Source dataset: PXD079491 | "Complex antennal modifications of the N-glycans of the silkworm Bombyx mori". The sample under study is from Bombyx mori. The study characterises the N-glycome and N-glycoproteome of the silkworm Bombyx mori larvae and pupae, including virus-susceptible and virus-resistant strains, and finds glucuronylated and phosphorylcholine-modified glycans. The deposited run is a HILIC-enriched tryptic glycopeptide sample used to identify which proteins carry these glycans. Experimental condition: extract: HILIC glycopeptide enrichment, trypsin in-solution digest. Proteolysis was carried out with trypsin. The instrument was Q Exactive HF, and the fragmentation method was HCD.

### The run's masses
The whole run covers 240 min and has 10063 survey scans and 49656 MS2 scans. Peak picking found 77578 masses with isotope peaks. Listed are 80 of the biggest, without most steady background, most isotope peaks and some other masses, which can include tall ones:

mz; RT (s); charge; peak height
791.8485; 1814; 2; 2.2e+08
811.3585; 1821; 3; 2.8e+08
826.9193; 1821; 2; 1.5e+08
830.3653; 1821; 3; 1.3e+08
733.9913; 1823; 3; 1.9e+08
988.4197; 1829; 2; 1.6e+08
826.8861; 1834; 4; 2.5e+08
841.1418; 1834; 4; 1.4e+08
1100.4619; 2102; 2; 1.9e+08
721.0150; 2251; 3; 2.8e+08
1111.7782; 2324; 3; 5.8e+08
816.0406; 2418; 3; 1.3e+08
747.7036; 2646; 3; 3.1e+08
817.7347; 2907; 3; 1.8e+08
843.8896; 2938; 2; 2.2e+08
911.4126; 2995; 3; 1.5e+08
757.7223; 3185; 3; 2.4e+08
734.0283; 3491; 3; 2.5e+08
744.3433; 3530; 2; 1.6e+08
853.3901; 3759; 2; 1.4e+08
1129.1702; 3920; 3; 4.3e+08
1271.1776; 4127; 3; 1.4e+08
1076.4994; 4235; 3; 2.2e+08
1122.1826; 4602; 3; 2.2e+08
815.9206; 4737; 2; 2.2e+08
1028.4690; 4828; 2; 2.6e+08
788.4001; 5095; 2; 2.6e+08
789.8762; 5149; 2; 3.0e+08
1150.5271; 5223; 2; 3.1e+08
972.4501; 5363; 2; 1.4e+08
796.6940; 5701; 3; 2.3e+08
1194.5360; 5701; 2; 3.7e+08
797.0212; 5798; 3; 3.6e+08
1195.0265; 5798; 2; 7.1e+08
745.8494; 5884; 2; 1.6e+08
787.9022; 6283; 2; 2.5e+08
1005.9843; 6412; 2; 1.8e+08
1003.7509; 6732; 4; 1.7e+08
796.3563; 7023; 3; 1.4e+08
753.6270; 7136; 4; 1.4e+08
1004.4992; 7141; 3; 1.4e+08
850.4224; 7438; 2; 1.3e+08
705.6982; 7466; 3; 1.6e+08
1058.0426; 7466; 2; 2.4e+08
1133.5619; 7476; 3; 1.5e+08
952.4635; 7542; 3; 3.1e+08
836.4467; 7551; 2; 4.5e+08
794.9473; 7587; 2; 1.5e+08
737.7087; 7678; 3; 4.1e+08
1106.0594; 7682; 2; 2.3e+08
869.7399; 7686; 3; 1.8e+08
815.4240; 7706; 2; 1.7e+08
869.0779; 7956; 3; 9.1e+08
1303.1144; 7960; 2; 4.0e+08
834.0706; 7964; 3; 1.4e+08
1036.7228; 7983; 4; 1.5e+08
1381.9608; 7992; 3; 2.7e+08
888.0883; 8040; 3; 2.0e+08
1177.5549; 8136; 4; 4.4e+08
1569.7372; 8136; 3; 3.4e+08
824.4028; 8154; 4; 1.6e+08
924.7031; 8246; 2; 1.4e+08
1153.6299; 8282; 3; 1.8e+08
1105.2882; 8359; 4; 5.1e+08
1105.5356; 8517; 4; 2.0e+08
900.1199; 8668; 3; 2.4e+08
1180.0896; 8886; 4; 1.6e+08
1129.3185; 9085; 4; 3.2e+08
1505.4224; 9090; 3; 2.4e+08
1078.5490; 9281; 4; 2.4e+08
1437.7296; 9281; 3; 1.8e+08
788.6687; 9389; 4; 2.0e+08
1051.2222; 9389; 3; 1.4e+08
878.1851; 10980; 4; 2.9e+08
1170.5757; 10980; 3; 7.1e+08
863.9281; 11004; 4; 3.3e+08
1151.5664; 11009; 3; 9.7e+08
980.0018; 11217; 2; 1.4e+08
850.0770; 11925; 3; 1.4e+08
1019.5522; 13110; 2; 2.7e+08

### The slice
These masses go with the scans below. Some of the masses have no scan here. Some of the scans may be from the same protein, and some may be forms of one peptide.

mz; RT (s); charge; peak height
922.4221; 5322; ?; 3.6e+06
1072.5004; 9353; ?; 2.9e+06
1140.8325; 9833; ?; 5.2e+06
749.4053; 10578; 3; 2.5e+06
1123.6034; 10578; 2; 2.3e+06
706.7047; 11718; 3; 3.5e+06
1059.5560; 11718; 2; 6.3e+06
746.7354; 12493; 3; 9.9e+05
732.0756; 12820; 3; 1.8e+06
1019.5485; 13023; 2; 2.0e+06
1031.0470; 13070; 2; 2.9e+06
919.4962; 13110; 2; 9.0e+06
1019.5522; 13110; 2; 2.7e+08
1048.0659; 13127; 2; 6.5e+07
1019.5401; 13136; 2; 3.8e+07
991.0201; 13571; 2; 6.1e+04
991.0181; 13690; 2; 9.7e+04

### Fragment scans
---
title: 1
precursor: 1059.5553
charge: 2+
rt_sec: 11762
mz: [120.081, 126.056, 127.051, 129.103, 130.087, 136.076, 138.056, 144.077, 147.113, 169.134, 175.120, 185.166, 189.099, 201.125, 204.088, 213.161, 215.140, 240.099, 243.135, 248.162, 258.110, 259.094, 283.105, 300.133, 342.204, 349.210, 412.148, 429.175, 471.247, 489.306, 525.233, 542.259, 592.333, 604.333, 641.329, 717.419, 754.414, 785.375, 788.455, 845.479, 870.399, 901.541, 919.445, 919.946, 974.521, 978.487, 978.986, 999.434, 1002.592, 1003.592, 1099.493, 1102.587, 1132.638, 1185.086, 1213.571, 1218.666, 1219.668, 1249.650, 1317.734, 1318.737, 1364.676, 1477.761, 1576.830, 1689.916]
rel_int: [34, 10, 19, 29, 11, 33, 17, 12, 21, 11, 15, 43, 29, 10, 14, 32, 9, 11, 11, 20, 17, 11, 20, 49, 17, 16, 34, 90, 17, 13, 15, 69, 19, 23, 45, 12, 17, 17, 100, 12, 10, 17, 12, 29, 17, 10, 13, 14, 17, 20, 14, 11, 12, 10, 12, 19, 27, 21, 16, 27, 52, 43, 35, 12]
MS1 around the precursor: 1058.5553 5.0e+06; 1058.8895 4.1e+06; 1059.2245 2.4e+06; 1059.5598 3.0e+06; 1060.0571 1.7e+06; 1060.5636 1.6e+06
Top candidate: (+57.02)-NQEIVIDFQEQIDQLTK
How sure: medium, 65%
Protein: Paramyosin (100174848, B3VTP0), if the peptide is right
Fragment annotation: 120.081 -> imm(F) | 129.103 -> y1-H2O | 130.087 -> y1-NH3 | 144.077 -> a1 | 147.113 -> y1 | 185.166 -> int(IV-CO) | 213.161 -> int(IV) | 215.140 -> int(LT) | 240.099 -> int(QE-H2O) | 243.135 -> int(EI) | 248.162 -> y2 | 258.110 -> int(QE) | 283.105 -> b2-NH3 | 300.133 -> b2 | 342.204 -> int(EIV) | 412.148 -> b3-NH3 | 429.175 -> b3 | 489.306 -> y4 | 525.233 -> b4-NH3 | 542.259 -> b4 | 604.333 -> y5 | 641.329 -> b5 | 717.419 -> y6 | 754.414 -> b6 | 845.479 -> y7 | 974.521 -> y8 | 1102.587 -> y9 | 1249.650 -> y10 | 1364.676 -> y11 | 1477.761 -> y12 | 1576.830 -> y13 | 1689.916 -> y14

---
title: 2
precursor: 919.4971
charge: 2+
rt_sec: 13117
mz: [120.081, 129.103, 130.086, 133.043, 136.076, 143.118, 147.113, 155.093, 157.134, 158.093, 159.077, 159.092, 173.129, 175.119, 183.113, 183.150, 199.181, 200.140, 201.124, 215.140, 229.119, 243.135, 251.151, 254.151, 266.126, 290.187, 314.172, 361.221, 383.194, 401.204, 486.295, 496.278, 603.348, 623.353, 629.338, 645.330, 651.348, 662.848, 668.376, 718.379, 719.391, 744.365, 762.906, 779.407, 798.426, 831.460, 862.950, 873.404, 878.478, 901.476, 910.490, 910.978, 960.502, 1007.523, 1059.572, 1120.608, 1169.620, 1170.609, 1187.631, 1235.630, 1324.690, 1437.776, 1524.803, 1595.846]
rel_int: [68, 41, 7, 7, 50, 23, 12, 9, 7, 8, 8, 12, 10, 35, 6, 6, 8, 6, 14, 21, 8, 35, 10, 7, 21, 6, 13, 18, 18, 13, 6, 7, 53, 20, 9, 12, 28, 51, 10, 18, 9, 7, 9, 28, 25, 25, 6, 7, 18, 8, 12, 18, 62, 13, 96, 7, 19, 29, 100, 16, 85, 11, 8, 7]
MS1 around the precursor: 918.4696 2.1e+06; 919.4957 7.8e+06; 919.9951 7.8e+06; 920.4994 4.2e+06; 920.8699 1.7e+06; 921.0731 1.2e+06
Top candidate: LEASLHQVEIDLESVR
How sure: high, 99%
Protein: Paramyosin (100174848, B3VTP0)
Fragment annotation: 158.093 -> y1-NH3 | 159.077 -> int(AS) | 173.129 -> int(SL-CO) | 175.119 -> y1 | 183.113 -> int(SL-H2O) | 201.124 -> int(SL) | 215.140 -> a2 | 229.119 -> int(VE) | 243.135 -> b2 | 251.151 -> int(LH) | 266.126 -> int(HQ) | 314.172 -> b3 | 361.221 -> y3 | 383.194 -> b4-H2O | 401.204 -> b4 | 496.278 -> b5-H2O | 603.348 -> y5 | 623.353 -> a6 | 651.348 -> b6 | 662.848 -> y11(2+) | 718.379 -> y6 | 719.391 -> y12(2+) | 762.906 -> y13(2+) | 779.407 -> b7 | 798.426 -> y14(2+) | 831.460 -> y7 | 862.950 -> y15(2+) | 878.478 -> b8 | 910.490 -> prec-H2O(2+) | 910.978 -> prec-NH3(2+) | 960.502 -> y8 | 1007.523 -> b9 | 1059.572 -> y9 | 1120.608 -> b10 | 1169.620 -> y10-H2O | 1170.609 -> y10-NH3 | 1187.631 -> y10 | 1235.630 -> b11 | 1324.690 -> y11 | 1437.776 -> y12 | 1524.803 -> y13 | 1595.846 -> y14

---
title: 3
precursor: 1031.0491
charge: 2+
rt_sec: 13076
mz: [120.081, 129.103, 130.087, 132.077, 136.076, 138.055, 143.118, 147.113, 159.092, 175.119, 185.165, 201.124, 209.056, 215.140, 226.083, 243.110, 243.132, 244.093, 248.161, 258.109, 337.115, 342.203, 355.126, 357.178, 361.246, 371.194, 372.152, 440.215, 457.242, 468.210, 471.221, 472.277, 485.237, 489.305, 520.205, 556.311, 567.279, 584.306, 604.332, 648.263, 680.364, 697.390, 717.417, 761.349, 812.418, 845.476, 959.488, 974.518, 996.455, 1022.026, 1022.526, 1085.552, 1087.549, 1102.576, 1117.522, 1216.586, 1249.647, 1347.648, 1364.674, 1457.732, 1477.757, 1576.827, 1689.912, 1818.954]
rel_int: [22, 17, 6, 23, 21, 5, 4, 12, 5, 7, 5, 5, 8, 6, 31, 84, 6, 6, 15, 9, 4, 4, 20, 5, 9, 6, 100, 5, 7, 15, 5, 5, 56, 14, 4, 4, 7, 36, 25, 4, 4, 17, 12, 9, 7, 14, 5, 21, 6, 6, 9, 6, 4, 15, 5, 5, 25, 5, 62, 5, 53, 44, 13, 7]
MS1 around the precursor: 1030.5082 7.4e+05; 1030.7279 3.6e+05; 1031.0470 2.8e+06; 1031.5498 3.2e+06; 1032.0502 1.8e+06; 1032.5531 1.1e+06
Top candidate: NQEIVIDFQEQIDQLTK
How sure: high, 99%
Protein: Paramyosin (100174848, B3VTP0)
Fragment annotation: 120.081 -> imm(F) | 129.103 -> y1-H2O | 130.087 -> y1-NH3 | 147.113 -> y1 | 215.140 -> int(LT) | 226.083 -> b2-NH3 | 243.110 -> b2 | 244.093 -> int(DQ) | 248.161 -> y2 | 258.109 -> int(QE) | 342.203 -> int(EIV) | 355.126 -> b3-NH3 | 357.178 -> int(QID) | 361.246 -> y3 | 371.194 -> int(QEI) | 372.152 -> b3 | 457.242 -> a4 | 468.210 -> b4-NH3 | 472.277 -> y4-NH3 | 485.237 -> b4 | 489.305 -> y4 | 520.205 -> int(DFQE) | 556.311 -> a5 | 567.279 -> b5-NH3 | 584.306 -> b5 | 604.332 -> y5 | 680.364 -> b6-NH3 | 697.390 -> b6 | 717.417 -> y6 | 812.418 -> b7 | 845.476 -> y7 | 959.488 -> b8 | 974.518 -> y8 | 1022.026 -> prec-H2O(2+) | 1022.526 -> prec-NH3(2+) | 1085.552 -> y9-NH3 | 1087.549 -> b9 | 1102.576 -> y9 | 1216.586 -> b10 | 1249.647 -> y10 | 1347.648 -> y11-NH3 | 1364.674 -> y11 | 1457.732 -> b12 | 1477.757 -> y12 | 1576.827 -> y13 | 1689.912 -> y14 | 1818.954 -> y15

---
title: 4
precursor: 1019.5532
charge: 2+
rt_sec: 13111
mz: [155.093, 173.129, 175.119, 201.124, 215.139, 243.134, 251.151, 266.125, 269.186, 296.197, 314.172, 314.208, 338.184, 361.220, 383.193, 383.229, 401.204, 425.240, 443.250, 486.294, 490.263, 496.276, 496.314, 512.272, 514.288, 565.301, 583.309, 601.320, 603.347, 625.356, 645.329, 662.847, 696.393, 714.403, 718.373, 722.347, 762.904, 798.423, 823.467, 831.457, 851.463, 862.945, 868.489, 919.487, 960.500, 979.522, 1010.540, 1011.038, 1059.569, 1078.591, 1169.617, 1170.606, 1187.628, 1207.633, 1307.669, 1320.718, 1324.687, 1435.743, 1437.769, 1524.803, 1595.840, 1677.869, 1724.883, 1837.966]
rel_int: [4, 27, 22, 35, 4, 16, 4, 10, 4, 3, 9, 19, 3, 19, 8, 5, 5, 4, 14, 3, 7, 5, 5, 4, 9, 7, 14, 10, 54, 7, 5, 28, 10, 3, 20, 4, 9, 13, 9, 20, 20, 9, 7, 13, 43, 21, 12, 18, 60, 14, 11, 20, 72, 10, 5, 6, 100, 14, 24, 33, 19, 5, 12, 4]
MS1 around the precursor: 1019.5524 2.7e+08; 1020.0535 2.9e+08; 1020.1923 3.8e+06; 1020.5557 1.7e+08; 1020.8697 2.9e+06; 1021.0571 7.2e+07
Compared with scan 2, this peptide measures about 200.11 Da heavier. The two peak together, so the shorter may have broken off the longer in the ion source. The peaks in common include that scan's y11, y11(2+), y12, y13, y13(2+), y14, y14(2+) and y15(2+). Shifted by that mass: scan 2's b2 to 443.250 (b4 here), b3 to 514.288 (b5 here), b4 to 601.320 (b6 here), b6 to 851.463 (b8 here), b7 to 979.522 (b9 here).
Top candidate: SLLEASLHQVEIDLESVR
How sure: high, 99%
Protein: Paramyosin (100174848, B3VTP0)
Fragment annotation: 173.129 -> a2 | 175.119 -> y1 | 201.124 -> b2 | 215.139 -> int(LE-CO) | 243.134 -> int(LE) | 251.151 -> int(LH) | 266.125 -> int(HQ) | 296.197 -> b3-H2O | 314.172 -> int(LEA) | 314.208 -> b3 | 338.184 -> int(SLH) | 361.220 -> y3 | 401.204 -> int(LEAS) | 425.240 -> b4-H2O | 443.250 -> b4 | 486.294 -> a5 | 490.263 -> y4 | 496.276 -> b5-H2O | 514.288 -> b5 | 583.309 -> b6-H2O | 601.320 -> b6 | 603.347 -> y5 | 662.847 -> y11(2+) | 696.393 -> b7-H2O | 714.403 -> b7 | 718.373 -> y6 | 762.904 -> y13(2+) | 798.423 -> y14(2+) | 823.467 -> a8 | 831.457 -> y7 | 851.463 -> b8 | 862.945 -> y15(2+) | 919.487 -> y16(2+) | 960.500 -> y8 | 979.522 -> b9 | 1010.540 -> prec-H2O(2+) | 1011.038 -> prec-NH3(2+) | 1059.569 -> y9 | 1078.591 -> b10 | 1169.617 -> y10-H2O | 1170.606 -> y10-NH3 | 1187.628 -> y10 | 1207.633 -> b11 | 1307.669 -> y11-NH3 | 1320.718 -> b12 | 1324.687 -> y11 | 1435.743 -> b13 | 1437.769 -> y12 | 1524.803 -> y13 | 1595.840 -> y14 | 1677.869 -> b15 | 1724.883 -> y15 | 1837.966 -> y16

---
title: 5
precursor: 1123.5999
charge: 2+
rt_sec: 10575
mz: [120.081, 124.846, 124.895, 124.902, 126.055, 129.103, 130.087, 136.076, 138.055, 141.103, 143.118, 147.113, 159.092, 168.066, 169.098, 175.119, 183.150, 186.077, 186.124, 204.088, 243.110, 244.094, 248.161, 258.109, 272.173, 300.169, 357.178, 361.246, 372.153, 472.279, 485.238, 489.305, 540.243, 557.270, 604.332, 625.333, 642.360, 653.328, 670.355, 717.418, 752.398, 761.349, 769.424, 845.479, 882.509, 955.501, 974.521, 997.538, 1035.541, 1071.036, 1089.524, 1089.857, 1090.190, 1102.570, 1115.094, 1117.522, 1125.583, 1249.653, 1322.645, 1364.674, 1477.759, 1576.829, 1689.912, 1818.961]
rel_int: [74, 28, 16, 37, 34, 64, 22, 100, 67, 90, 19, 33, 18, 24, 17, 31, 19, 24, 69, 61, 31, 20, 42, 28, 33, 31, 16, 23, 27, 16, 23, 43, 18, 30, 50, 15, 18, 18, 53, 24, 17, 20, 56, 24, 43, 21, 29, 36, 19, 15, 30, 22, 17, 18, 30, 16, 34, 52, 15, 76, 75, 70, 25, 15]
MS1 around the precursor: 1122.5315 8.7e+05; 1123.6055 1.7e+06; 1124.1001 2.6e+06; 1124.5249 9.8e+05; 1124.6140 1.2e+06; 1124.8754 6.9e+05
Against scan 3, the neutral mass is about 185.10 Da heavier. Recurring here: scan 3's y8, y9, y10, y11, y12, y13, y14 and y15. Shifted by that mass: scan 3's b5 to 769.424 (b6 here), b6 to 882.509 (b7 here), b7 to 997.538 (b8 here).
Top candidate: (+57.02)-KNQEIVIDFQEQIDQLTK
How sure: fairly high, 90%
Protein: Paramyosin (100174848, B3VTP0)
Fragment annotation: 120.081 -> imm(F) | 129.103 -> y1-H2O | 130.087 -> y1-NH3 | 147.113 -> y1 | 186.124 -> b1 | 243.110 -> int(NQ) | 244.094 -> int(DQ) | 248.161 -> y2 | 258.109 -> int(QE) | 272.173 -> a2 | 300.169 -> b2 | 357.178 -> int(QID) | 361.246 -> y3 | 372.153 -> int(NQE) | 472.279 -> y4-NH3 | 485.238 -> int(NQEI) | 489.305 -> y4 | 540.243 -> b4-NH3 | 557.270 -> b4 | 604.332 -> y5 | 625.333 -> y10(2+) | 642.360 -> a5 | 653.328 -> b5-NH3 | 670.355 -> b5 | 717.418 -> y6 | 752.398 -> b6-NH3 | 769.424 -> b6 | 845.479 -> y7 | 882.509 -> b7 | 974.521 -> y8 | 997.538 -> b8 | 1102.570 -> y9 | 1249.653 -> y10 | 1364.674 -> y11 | 1477.759 -> y12 | 1576.829 -> y13 | 1689.912 -> y14 | 1818.961 -> y15

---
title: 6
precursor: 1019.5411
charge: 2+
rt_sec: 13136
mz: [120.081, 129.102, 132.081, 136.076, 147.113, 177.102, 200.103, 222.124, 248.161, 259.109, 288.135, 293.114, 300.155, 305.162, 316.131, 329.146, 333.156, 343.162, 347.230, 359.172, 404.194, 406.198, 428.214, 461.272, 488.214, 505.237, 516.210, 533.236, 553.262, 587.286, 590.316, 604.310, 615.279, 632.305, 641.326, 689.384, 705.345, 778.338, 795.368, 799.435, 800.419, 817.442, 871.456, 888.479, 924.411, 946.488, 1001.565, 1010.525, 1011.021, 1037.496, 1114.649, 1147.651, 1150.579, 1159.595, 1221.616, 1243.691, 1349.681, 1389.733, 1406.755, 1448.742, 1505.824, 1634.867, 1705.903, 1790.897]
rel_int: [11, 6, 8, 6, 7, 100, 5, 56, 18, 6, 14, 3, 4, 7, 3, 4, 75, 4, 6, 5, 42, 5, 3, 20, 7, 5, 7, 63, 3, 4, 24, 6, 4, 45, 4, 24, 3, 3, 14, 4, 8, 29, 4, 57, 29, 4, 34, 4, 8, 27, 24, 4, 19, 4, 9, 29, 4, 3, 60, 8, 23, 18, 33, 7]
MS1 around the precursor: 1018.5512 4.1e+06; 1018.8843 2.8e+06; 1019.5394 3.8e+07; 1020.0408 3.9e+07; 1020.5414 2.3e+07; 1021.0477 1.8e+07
Top candidate: (+57.02)-FQAEVYELLAQVENVTK
How sure: medium, 65%
Protein: Paramyosin (100174848, B3VTP0), if the peptide is right
Fragment annotation: 120.081 -> imm(F) | 129.102 -> y1-H2O | 136.076 -> imm(Y) | 147.113 -> y1 | 177.102 -> a1 | 200.103 -> int(QA) | 248.161 -> y2 | 293.114 -> int(YE) | 300.155 -> int(AEV) | 305.162 -> a2 | 316.131 -> b2-NH3 | 329.146 -> int(QAE) | 333.156 -> b2 | 343.162 -> int(VEN) | 347.230 -> y3 | 404.194 -> b3 | 406.198 -> int(YEL) | 428.214 -> int(QAEV) | 461.272 -> y4 | 516.210 -> b4-NH3 | 533.236 -> b4 | 590.316 -> y5 | 604.310 -> a5 | 615.279 -> b5-NH3 | 632.305 -> b5 | 689.384 -> y6 | 778.338 -> b6-NH3 | 795.368 -> b6 | 799.435 -> y7-H2O | 800.419 -> y7-NH3 | 817.442 -> y7 | 871.456 -> y8-NH3 | 888.479 -> y8 | 924.411 -> b7 | 1001.565 -> y9 | 1010.525 -> prec-H2O(2+) | 1011.021 -> prec-NH3(2+) | 1037.496 -> b8 | 1114.649 -> y10 | 1150.579 -> b9 | 1221.616 -> b10 | 1243.691 -> y11 | 1349.681 -> b11 | 1389.733 -> y12-NH3 | 1406.755 -> y12 | 1448.742 -> b12 | 1505.824 -> y13 | 1634.867 -> y14 | 1705.903 -> y15 | 1790.897 -> b15

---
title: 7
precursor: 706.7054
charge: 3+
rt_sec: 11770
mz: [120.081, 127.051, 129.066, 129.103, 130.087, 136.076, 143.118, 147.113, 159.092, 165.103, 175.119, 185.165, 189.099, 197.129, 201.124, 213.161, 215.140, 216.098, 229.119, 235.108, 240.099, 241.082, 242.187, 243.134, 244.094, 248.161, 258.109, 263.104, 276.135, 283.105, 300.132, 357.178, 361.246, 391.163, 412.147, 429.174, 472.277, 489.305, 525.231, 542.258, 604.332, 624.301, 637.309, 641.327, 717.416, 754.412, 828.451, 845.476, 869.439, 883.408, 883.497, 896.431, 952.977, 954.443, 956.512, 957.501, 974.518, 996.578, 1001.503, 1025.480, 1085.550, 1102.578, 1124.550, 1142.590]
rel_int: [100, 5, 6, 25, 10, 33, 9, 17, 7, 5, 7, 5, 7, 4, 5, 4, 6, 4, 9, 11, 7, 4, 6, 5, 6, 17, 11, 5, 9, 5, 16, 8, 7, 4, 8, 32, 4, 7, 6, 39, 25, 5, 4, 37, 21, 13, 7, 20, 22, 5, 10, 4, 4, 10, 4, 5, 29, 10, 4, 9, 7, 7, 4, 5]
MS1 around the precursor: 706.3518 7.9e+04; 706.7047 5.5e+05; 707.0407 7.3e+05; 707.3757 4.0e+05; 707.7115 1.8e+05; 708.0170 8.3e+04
Compared with scan 3, the neutral mass is about 57.01 Da heavier. Recurring here: that scan's y2, y3, y4, y5, y6, y7, y8 and y9. Moved by the same mass: that scan's b3 to 429.174, b4 to 542.258, b5 to 641.327, b6 to 754.412, b7 to 869.439.
Top candidate: (+57.02)-NQEIVIDFQEQIDQLTK
How sure: medium, 65%
Protein: Paramyosin (100174848, B3VTP0), if the peptide is right
Fragment annotation: 120.081 -> imm(F) | 129.103 -> y1-H2O | 130.087 -> y1-NH3 | 147.113 -> y1 | 185.165 -> int(IV-CO) | 197.129 -> int(LT-H2O) | 201.124 -> int(ID-CO) | 213.161 -> int(IV) | 215.140 -> int(LT) | 216.098 -> int(DQ-CO) | 229.119 -> int(ID) | 235.108 -> int(DF-CO) | 240.099 -> int(QE-H2O) | 243.134 -> int(EI) | 244.094 -> int(DQ) | 248.161 -> y2 | 258.109 -> int(QE) | 263.104 -> int(DF) | 276.135 -> int(FQ) | 283.105 -> b2-NH3 | 300.132 -> b2 | 357.178 -> int(QID) | 361.246 -> y3 | 391.163 -> int(DFQ) | 412.147 -> b3-NH3 | 429.174 -> b3 | 472.277 -> y4-NH3 | 489.305 -> y4 | 525.231 -> b4-NH3 | 542.258 -> b4 | 604.332 -> y5 | 624.301 -> b5-NH3 | 641.327 -> b5 | 717.416 -> y6 | 754.412 -> b6 | 828.451 -> y7-NH3 | 845.476 -> y7 | 869.439 -> b7 | 956.512 -> y8-H2O | 957.501 -> y8-NH3 | 974.518 -> y8 | 1085.550 -> y9-NH3 | 1102.578 -> y9

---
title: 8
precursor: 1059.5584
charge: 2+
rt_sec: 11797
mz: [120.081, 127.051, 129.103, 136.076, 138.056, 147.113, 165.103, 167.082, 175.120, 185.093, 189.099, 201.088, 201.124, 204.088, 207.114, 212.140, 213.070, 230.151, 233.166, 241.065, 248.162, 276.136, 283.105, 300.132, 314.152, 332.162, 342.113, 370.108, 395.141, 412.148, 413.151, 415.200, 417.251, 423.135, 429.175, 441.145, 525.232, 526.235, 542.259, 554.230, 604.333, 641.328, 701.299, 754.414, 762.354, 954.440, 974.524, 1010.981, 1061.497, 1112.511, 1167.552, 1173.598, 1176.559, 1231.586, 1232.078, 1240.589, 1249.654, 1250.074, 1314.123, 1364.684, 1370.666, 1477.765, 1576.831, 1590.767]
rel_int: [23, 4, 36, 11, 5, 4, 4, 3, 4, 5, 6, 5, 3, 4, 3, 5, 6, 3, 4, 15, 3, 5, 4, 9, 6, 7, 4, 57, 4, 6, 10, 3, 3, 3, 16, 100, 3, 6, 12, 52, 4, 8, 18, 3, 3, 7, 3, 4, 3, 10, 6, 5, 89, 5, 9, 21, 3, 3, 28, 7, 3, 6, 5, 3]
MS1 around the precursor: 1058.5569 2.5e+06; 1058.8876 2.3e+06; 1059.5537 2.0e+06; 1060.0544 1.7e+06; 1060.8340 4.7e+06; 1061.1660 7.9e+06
Compared with scan 3, this peptide measures about 57.02 Da heavier. The peaks in common include scan 3's y1, y2, y5, y8, y10, y11, y12 and y13. Shifted by that mass: scan 3's b2 to 300.132, b3 to 429.175, b4 to 542.259, b5 to 641.328, b6 to 754.414.
Top candidate: (+57.02)-NQEIVIDFQEQIDQLTK
How sure: medium, 70%
Protein: Paramyosin (100174848, B3VTP0), if the peptide is right
Fragment annotation: 120.081 -> imm(F) | 129.103 -> y1-H2O | 147.113 -> y1 | 230.151 -> y2-H2O | 248.162 -> y2 | 283.105 -> b2-NH3 | 300.132 -> b2 | 412.148 -> b3-NH3 | 429.175 -> b3 | 525.232 -> b4-NH3 | 542.259 -> b4 | 604.333 -> y5 | 641.328 -> b5 | 754.414 -> b6 | 974.524 -> y8 | 1249.654 -> y10 | 1364.684 -> y11 | 1477.765 -> y12 | 1576.831 -> y13

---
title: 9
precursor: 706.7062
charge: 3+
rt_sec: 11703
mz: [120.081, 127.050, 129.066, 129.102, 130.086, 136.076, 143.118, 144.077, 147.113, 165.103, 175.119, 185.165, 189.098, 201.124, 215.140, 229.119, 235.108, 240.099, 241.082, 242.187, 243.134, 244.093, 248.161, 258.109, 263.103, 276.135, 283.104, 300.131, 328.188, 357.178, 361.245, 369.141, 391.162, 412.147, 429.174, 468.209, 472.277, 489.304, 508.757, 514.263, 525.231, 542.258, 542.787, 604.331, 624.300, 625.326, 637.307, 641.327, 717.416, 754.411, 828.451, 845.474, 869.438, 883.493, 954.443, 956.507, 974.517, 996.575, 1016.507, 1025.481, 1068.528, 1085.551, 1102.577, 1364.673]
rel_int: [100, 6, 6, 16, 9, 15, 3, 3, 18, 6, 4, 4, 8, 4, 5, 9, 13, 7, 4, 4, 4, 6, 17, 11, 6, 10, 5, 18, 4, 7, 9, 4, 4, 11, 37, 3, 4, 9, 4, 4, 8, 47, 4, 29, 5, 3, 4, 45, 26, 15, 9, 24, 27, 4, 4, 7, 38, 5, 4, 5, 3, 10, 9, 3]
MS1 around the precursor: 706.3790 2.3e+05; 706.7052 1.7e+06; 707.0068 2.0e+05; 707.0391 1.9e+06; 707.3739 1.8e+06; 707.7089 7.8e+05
Relative to scan 3, the neutral mass is about 57.01 Da heavier. Shared peaks include scan 3's y3, y4, y5, y6, y7, y8, y9 and y11. Moved by the same mass: that scan's b2 to 300.131, b3 to 429.174, b4 to 542.258, b5 to 641.327, b6 to 754.411.
Top candidate: (+57.02)-NQEIVIDFQEQIDQLTK
How sure: low, 60%
Protein: Paramyosin (100174848, B3VTP0), if the peptide is right
Fragment annotation: 120.081 -> imm(F) | 129.102 -> y1-H2O | 130.086 -> y1-NH3 | 144.077 -> a1 | 147.113 -> y1 | 201.124 -> int(ID-CO) | 215.140 -> int(LT) | 229.119 -> int(ID) | 235.108 -> int(DF-CO) | 240.099 -> int(QE-H2O) | 243.134 -> int(EI) | 244.093 -> int(DQ) | 248.161 -> y2 | 258.109 -> int(QE) | 263.103 -> int(DF) | 276.135 -> int(FQ) | 283.104 -> b2-NH3 | 300.131 -> b2 | 328.188 -> int(VID) | 357.178 -> int(QID) | 361.245 -> y3 | 391.162 -> int(DFQ) | 412.147 -> b3-NH3 | 429.174 -> b3 | 472.277 -> y4-NH3 | 489.304 -> y4 | 514.263 -> a4 | 525.231 -> b4-NH3 | 542.258 -> b4 | 542.787 -> y9-H2O(2+) | 604.331 -> y5 | 624.300 -> b5-NH3 | 625.326 -> y10(2+) | 641.327 -> b5 | 717.416 -> y6 | 754.411 -> b6 | 828.451 -> y7-NH3 | 845.474 -> y7 | 869.438 -> b7 | 956.507 -> y8-H2O | 974.517 -> y8 | 1016.507 -> b8 | 1085.551 -> y9-NH3 | 1102.577 -> y9 | 1364.673 -> y11

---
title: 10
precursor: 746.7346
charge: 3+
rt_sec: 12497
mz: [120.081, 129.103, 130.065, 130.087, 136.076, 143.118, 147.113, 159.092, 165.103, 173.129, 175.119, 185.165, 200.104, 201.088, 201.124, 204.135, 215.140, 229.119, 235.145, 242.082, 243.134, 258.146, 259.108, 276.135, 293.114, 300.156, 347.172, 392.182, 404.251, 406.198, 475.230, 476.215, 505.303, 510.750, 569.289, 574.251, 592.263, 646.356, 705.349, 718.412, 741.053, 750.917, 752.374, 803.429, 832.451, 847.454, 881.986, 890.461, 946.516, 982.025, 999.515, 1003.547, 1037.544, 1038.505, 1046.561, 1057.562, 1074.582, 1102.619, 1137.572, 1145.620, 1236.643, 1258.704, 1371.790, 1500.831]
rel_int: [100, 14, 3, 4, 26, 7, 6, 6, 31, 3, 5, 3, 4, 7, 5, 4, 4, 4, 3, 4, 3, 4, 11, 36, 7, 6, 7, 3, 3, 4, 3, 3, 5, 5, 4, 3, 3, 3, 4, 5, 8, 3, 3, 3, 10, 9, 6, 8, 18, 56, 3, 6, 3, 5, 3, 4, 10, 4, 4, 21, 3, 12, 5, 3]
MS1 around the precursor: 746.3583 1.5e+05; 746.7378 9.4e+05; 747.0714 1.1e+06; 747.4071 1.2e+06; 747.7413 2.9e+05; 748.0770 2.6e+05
Top candidate: FQAEVYELLAQVENVTKEK
How sure: high, 99%
Protein: Paramyosin (100174848, B3VTP0)
Fragment annotation: 120.081 -> imm(F) | 129.103 -> y1-H2O | 130.087 -> y1-NH3 | 136.076 -> imm(Y) | 147.113 -> y1 | 173.129 -> int(VT-CO) | 200.104 -> int(QA) | 201.088 -> int(AE) | 201.124 -> int(VT) | 215.140 -> int(EL-CO) | 229.119 -> int(EV) | 243.134 -> int(EL) | 258.146 -> y2-H2O | 259.108 -> b2-NH3 | 276.135 -> b2 | 293.114 -> int(YE) | 300.156 -> int(AEV) | 347.172 -> b3 | 392.182 -> int(EVY) | 404.251 -> y3 | 406.198 -> int(YEL) | 476.215 -> b4 | 505.303 -> y4 | 718.412 -> y6 | 741.053 -> prec-NH3(3+) | 750.917 -> y13(2+) | 832.451 -> y14(2+) | 847.454 -> y7 | 881.986 -> y15(2+) | 946.516 -> y8 | 1057.562 -> y9-NH3 | 1074.582 -> y9 | 1145.620 -> y10 | 1258.704 -> y11 | 1371.790 -> y12 | 1500.831 -> y13

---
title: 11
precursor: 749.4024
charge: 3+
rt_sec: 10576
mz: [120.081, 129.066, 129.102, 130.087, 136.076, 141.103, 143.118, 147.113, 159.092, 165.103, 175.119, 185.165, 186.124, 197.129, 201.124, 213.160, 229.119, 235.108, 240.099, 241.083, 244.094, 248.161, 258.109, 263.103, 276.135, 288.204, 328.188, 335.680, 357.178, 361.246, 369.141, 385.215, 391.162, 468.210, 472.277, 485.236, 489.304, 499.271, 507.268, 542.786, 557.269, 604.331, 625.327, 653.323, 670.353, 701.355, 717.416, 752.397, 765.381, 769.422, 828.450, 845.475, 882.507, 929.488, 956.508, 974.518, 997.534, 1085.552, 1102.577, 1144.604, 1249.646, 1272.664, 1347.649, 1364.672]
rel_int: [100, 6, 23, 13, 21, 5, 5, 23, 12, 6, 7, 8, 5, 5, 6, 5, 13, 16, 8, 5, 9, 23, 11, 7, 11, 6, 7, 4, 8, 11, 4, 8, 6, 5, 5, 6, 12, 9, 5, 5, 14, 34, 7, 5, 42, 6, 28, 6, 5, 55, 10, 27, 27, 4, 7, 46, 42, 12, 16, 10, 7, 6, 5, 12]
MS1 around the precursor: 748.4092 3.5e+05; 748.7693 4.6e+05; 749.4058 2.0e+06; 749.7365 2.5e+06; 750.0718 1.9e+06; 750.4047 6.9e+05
The same neutral mass as scan 5, in a different charge state and at about the same time. The peaks in common include that scan's y5, y6, y7, y8, y9, y10, y10(2+) and y11.
Top candidate: (+57.02)-KNQEIVIDFQEQIDQLTK
How sure: medium, 75%
Other contenders: K(+57.02)NQEIVIDFQEQIDQLTK, very low, 5%
Protein: Paramyosin (100174848, B3VTP0)
Fragment annotation for the first candidate: 120.081 -> imm(F) | 129.102 -> y1-H2O | 130.087 -> y1-NH3 | 147.113 -> y1 | 185.165 -> int(IV-CO) | 186.124 -> b1 | 201.124 -> int(ID-CO) | 213.160 -> int(IV) | 229.119 -> int(ID) | 235.108 -> int(DF-CO) | 240.099 -> int(QE-H2O) | 244.094 -> int(DQ) | 248.161 -> y2 | 258.109 -> int(QE) | 263.103 -> int(DF) | 276.135 -> int(FQ) | 328.188 -> int(VID) | 335.680 -> b5(2+) | 357.178 -> int(QID) | 361.246 -> y3 | 385.215 -> b6(2+) | 391.162 -> int(DFQ) | 472.277 -> y4-NH3 | 485.236 -> int(NQEI) | 489.304 -> y4 | 499.271 -> b8(2+) | 542.786 -> y9-H2O(2+) | 557.269 -> b4 | 604.331 -> y5 | 625.327 -> y10(2+) | 653.323 -> b5-NH3 | 670.353 -> b5 | 701.355 -> b11(2+) | 717.416 -> y6 | 752.397 -> b6-NH3 | 765.381 -> b12(2+) | 769.422 -> b6 | 828.450 -> y7-NH3 | 845.475 -> y7 | 882.507 -> b7 | 956.508 -> y8-H2O | 974.518 -> y8 | 997.534 -> b8 | 1085.552 -> y9-NH3 | 1102.577 -> y9 | 1144.604 -> b9 | 1249.646 -> y10 | 1272.664 -> b10 | 1347.649 -> y11-NH3 | 1364.672 -> y11

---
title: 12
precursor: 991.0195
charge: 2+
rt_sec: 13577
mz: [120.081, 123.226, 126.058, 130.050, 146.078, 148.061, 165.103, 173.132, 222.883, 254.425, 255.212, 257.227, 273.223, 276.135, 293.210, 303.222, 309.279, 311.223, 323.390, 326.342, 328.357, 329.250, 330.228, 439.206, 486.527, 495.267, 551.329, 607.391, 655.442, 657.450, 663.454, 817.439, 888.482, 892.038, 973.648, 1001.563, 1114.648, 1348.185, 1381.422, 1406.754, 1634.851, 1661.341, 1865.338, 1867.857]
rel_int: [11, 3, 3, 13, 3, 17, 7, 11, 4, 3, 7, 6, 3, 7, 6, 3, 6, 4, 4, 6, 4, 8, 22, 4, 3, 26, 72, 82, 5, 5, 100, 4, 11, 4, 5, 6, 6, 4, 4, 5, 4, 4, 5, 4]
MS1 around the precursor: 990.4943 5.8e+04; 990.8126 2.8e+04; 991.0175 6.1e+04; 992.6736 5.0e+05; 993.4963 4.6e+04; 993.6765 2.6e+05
Relative to scan 10, the neutral mass is about 257.16 Da lighter. Shared peaks include that scan's b2. Shifted by that mass: that scan's y9 to 817.439 (y7 here), y10 to 888.482 (y8 here), y11 to 1001.563 (y9 here), y12 to 1114.648 (y10 here).
Top candidate: FQAEVYELLAQVENVTK
How sure: fairly high, 90%
Protein: Paramyosin (100174848, B3VTP0)
Fragment annotation: 120.081 -> imm(F) | 276.135 -> b2 | 817.439 -> y7 | 888.482 -> y8 | 1001.563 -> y9 | 1114.648 -> y10 | 1406.754 -> y12 | 1634.851 -> y14

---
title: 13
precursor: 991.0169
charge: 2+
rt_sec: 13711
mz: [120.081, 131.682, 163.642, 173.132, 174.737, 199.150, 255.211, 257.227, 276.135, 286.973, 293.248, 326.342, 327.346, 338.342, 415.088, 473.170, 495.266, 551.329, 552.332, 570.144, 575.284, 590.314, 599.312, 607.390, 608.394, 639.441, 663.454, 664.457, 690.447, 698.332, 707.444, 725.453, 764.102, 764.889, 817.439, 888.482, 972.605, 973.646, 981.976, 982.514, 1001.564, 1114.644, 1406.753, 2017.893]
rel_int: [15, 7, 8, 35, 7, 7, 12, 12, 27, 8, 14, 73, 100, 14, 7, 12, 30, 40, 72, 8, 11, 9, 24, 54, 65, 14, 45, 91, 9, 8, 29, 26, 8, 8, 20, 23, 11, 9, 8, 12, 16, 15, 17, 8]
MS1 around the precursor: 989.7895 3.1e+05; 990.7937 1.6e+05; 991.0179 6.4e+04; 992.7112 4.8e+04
Same precursor as scan 12, but 2 min later. Recurring here: scan 12's b2, y7, y8, y9, y10 and y12.
Top candidate: FQAEVYELLAQVENVTK
How sure: fairly high, 90%
Protein: Paramyosin (100174848, B3VTP0)
Fragment annotation: 120.081 -> imm(F) | 276.135 -> b2 | 575.284 -> b5 | 590.314 -> y5 | 817.439 -> y7 | 888.482 -> y8 | 982.514 -> prec-NH3(2+) | 1001.564 -> y9 | 1114.644 -> y10 | 1406.753 -> y12

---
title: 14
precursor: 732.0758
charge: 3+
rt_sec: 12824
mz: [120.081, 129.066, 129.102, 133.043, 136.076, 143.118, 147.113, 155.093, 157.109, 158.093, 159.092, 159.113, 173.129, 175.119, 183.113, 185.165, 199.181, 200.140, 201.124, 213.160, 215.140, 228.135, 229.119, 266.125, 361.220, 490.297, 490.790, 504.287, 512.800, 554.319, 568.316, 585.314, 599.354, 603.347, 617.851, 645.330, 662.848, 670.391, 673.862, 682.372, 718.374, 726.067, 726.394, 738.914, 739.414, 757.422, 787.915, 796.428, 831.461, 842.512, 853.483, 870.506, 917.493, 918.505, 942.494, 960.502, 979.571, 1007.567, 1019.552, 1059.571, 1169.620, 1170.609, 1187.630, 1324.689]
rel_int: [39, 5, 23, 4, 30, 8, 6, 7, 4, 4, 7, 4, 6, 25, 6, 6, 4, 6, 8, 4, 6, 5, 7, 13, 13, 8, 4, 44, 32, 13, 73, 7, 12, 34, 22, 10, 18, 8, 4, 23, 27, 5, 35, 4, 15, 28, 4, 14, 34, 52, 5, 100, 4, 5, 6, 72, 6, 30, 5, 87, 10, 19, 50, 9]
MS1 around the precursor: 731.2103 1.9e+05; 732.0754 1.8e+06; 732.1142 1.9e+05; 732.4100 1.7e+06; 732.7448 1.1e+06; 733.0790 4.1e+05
Against scan 4, the neutral mass is about 156.11 Da heavier. Shared peaks include scan 4's y5, y6, y7, y8, y9, y10, y11 and y11(2+). Moved by the same mass: that scan's b4 to 599.354 (b5 here), b5 to 670.391 (b6 here), b6 to 757.422 (b7 here), b7 to 870.506 (b8 here), b8 to 1007.567 (b9 here).
Top candidate: RSLLEASLHQVEIDLESVR
How sure: high, 99%
Protein: Paramyosin (100174848, B3VTP0)
Fragment annotation: 157.109 -> y1-H2O | 158.093 -> y1-NH3 | 173.129 -> int(SL-CO) | 175.119 -> y1 | 183.113 -> int(SL-H2O) | 200.140 -> int(QV-CO) | 201.124 -> int(SL) | 228.135 -> int(QV) | 229.119 -> int(VE) | 266.125 -> int(HQ) | 361.220 -> y3 | 504.287 -> b9(2+) | 568.316 -> b10(2+) | 585.314 -> y10-H2O(2+) | 599.354 -> b5 | 603.347 -> y5 | 617.851 -> b11(2+) | 662.848 -> y11(2+) | 670.391 -> b6 | 673.862 -> b12-NH3(2+) | 682.372 -> b12(2+) | 718.374 -> y6 | 726.067 -> prec-H2O(3+) | 726.394 -> prec-NH3(3+) | 738.914 -> b13(2+) | 739.414 -> b7-H2O | 757.422 -> b7 | 787.915 -> b14-NH3(2+) | 796.428 -> b14(2+) | 831.461 -> y7 | 842.512 -> a8 | 853.483 -> b8-NH3 | 870.506 -> b8 | 917.493 -> b16(2+) | 942.494 -> y8-H2O | 960.502 -> y8 | 979.571 -> a9 | 1007.567 -> b9 | 1019.552 -> y18(2+) | 1059.571 -> y9 | 1169.620 -> y10-H2O | 1170.609 -> y10-NH3 | 1187.630 -> y10 | 1324.689 -> y11

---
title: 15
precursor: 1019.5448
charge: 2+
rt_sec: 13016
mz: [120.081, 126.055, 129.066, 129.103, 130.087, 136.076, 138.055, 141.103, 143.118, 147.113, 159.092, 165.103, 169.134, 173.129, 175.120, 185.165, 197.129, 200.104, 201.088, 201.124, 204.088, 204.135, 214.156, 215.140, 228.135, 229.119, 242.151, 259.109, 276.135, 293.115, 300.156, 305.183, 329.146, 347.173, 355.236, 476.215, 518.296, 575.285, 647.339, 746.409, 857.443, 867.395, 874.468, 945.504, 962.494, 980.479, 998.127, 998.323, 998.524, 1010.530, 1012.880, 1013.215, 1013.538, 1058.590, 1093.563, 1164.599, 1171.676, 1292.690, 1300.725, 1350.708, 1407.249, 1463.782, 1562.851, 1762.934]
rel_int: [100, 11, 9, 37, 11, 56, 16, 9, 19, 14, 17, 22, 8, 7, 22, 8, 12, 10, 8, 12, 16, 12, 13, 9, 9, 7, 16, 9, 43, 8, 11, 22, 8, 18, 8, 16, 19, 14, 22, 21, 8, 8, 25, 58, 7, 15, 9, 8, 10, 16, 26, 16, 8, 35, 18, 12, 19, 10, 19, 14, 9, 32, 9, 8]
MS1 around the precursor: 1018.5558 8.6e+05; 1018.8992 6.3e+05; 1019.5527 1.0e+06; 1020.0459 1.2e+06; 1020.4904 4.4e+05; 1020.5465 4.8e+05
Top candidate: unassigned

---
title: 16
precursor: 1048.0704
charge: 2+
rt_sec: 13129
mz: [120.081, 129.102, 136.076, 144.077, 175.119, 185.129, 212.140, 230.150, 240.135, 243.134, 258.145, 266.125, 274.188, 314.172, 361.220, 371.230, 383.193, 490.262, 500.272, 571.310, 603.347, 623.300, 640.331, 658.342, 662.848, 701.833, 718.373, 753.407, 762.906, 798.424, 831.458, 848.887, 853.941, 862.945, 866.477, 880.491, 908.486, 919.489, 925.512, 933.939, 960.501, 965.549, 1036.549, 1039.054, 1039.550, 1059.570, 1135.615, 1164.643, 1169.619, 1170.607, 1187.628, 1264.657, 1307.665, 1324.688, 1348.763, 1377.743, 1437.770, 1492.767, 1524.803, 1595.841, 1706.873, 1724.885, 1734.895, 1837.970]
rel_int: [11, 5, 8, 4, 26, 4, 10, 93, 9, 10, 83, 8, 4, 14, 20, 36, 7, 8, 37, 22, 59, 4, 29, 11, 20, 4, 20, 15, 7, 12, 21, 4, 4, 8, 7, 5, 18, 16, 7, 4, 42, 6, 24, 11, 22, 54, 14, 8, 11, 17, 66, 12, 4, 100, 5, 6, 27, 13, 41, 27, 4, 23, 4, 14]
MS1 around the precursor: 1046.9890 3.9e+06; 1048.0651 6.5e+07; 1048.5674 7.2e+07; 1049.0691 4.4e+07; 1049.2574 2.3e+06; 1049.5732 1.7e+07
Compared with scan 4, the neutral mass is about 57.03 Da heavier. Recurring here: that scan's y13, y13(2+), y14, y14(2+), y15, y15(2+), y16 and y16(2+). Moved by the same mass: scan 4's b4 to 500.272, b5 to 571.310, b6 to 658.342, b8 to 908.486, b9 to 1036.549.
Top candidate: (+57.02)-SLLEASLHQVEIDLESVR
How sure: medium, 70%
Protein: Paramyosin (100174848, B3VTP0), if the peptide is right
Fragment annotation: 175.119 -> y1 | 230.150 -> a2 | 240.135 -> b2-H2O | 243.134 -> int(LE) | 258.145 -> b2 | 266.125 -> int(HQ) | 274.188 -> y2 | 314.172 -> int(LEA) | 361.220 -> y3 | 371.230 -> b3 | 490.262 -> y4 | 500.272 -> b4 | 571.310 -> b5 | 603.347 -> y5 | 640.331 -> b6-H2O | 658.342 -> b6 | 662.848 -> y11(2+) | 718.373 -> y6 | 762.906 -> y13(2+) | 798.424 -> y14(2+) | 831.458 -> y7 | 853.941 -> y15-H2O(2+) | 862.945 -> y15(2+) | 880.491 -> a8 | 908.486 -> b8 | 919.489 -> y16(2+) | 960.501 -> y8 | 1036.549 -> b9 | 1039.054 -> prec-H2O(2+) | 1039.550 -> prec-NH3(2+) | 1059.570 -> y9 | 1135.615 -> b10 | 1169.619 -> y10-H2O | 1170.607 -> y10-NH3 | 1187.628 -> y10 | 1264.657 -> b11 | 1307.665 -> y11-NH3 | 1324.688 -> y11 | 1377.743 -> b12 | 1437.770 -> y12 | 1492.767 -> b13 | 1524.803 -> y13 | 1595.841 -> y14 | 1706.873 -> y15-H2O | 1724.885 -> y15 | 1734.895 -> b15 | 1837.970 -> y16

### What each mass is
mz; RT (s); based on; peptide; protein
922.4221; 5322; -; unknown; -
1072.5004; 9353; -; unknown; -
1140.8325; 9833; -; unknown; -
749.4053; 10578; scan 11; (+57.02)-KNQEIVIDFQEQIDQLTK (site uncertain); Paramyosin (B3VTP0)
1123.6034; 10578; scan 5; (+57.02)-KNQEIVIDFQEQIDQLTK; Paramyosin (B3VTP0)
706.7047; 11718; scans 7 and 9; (+57.02)-NQEIVIDFQEQIDQLTK (uncertain); Paramyosin (B3VTP0), if the peptide is right
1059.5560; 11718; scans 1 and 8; (+57.02)-NQEIVIDFQEQIDQLTK (uncertain); Paramyosin (B3VTP0), if the peptide is right
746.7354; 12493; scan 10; FQAEVYELLAQVENVTKEK; Paramyosin (B3VTP0)
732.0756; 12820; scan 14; RSLLEASLHQVEIDLESVR; Paramyosin (B3VTP0)
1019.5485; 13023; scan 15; unknown; -
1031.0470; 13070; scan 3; NQEIVIDFQEQIDQLTK; Paramyosin (B3VTP0)
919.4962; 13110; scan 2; LEASLHQVEIDLESVR; Paramyosin (B3VTP0)
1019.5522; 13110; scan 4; SLLEASLHQVEIDLESVR; Paramyosin (B3VTP0)
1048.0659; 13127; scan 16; (+57.02)-SLLEASLHQVEIDLESVR (uncertain); Paramyosin (B3VTP0), if the peptide is right
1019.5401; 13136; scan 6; (+57.02)-FQAEVYELLAQVENVTK (uncertain); Paramyosin (B3VTP0), if the peptide is right
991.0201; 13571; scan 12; FQAEVYELLAQVENVTK; Paramyosin (B3VTP0)
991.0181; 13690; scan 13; FQAEVYELLAQVENVTK; Paramyosin (B3VTP0)

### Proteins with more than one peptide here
- Scans 2, 3, 4, 5, 10, 11, 12, 13 and 14: 7 peptides of Paramyosin (100174848, B3VTP0). These scans cover residues 120-137, 149-167 and 251-269 of its 878 residues. Scans 1, 6, 7, 8, 9 and 16 may belong here too.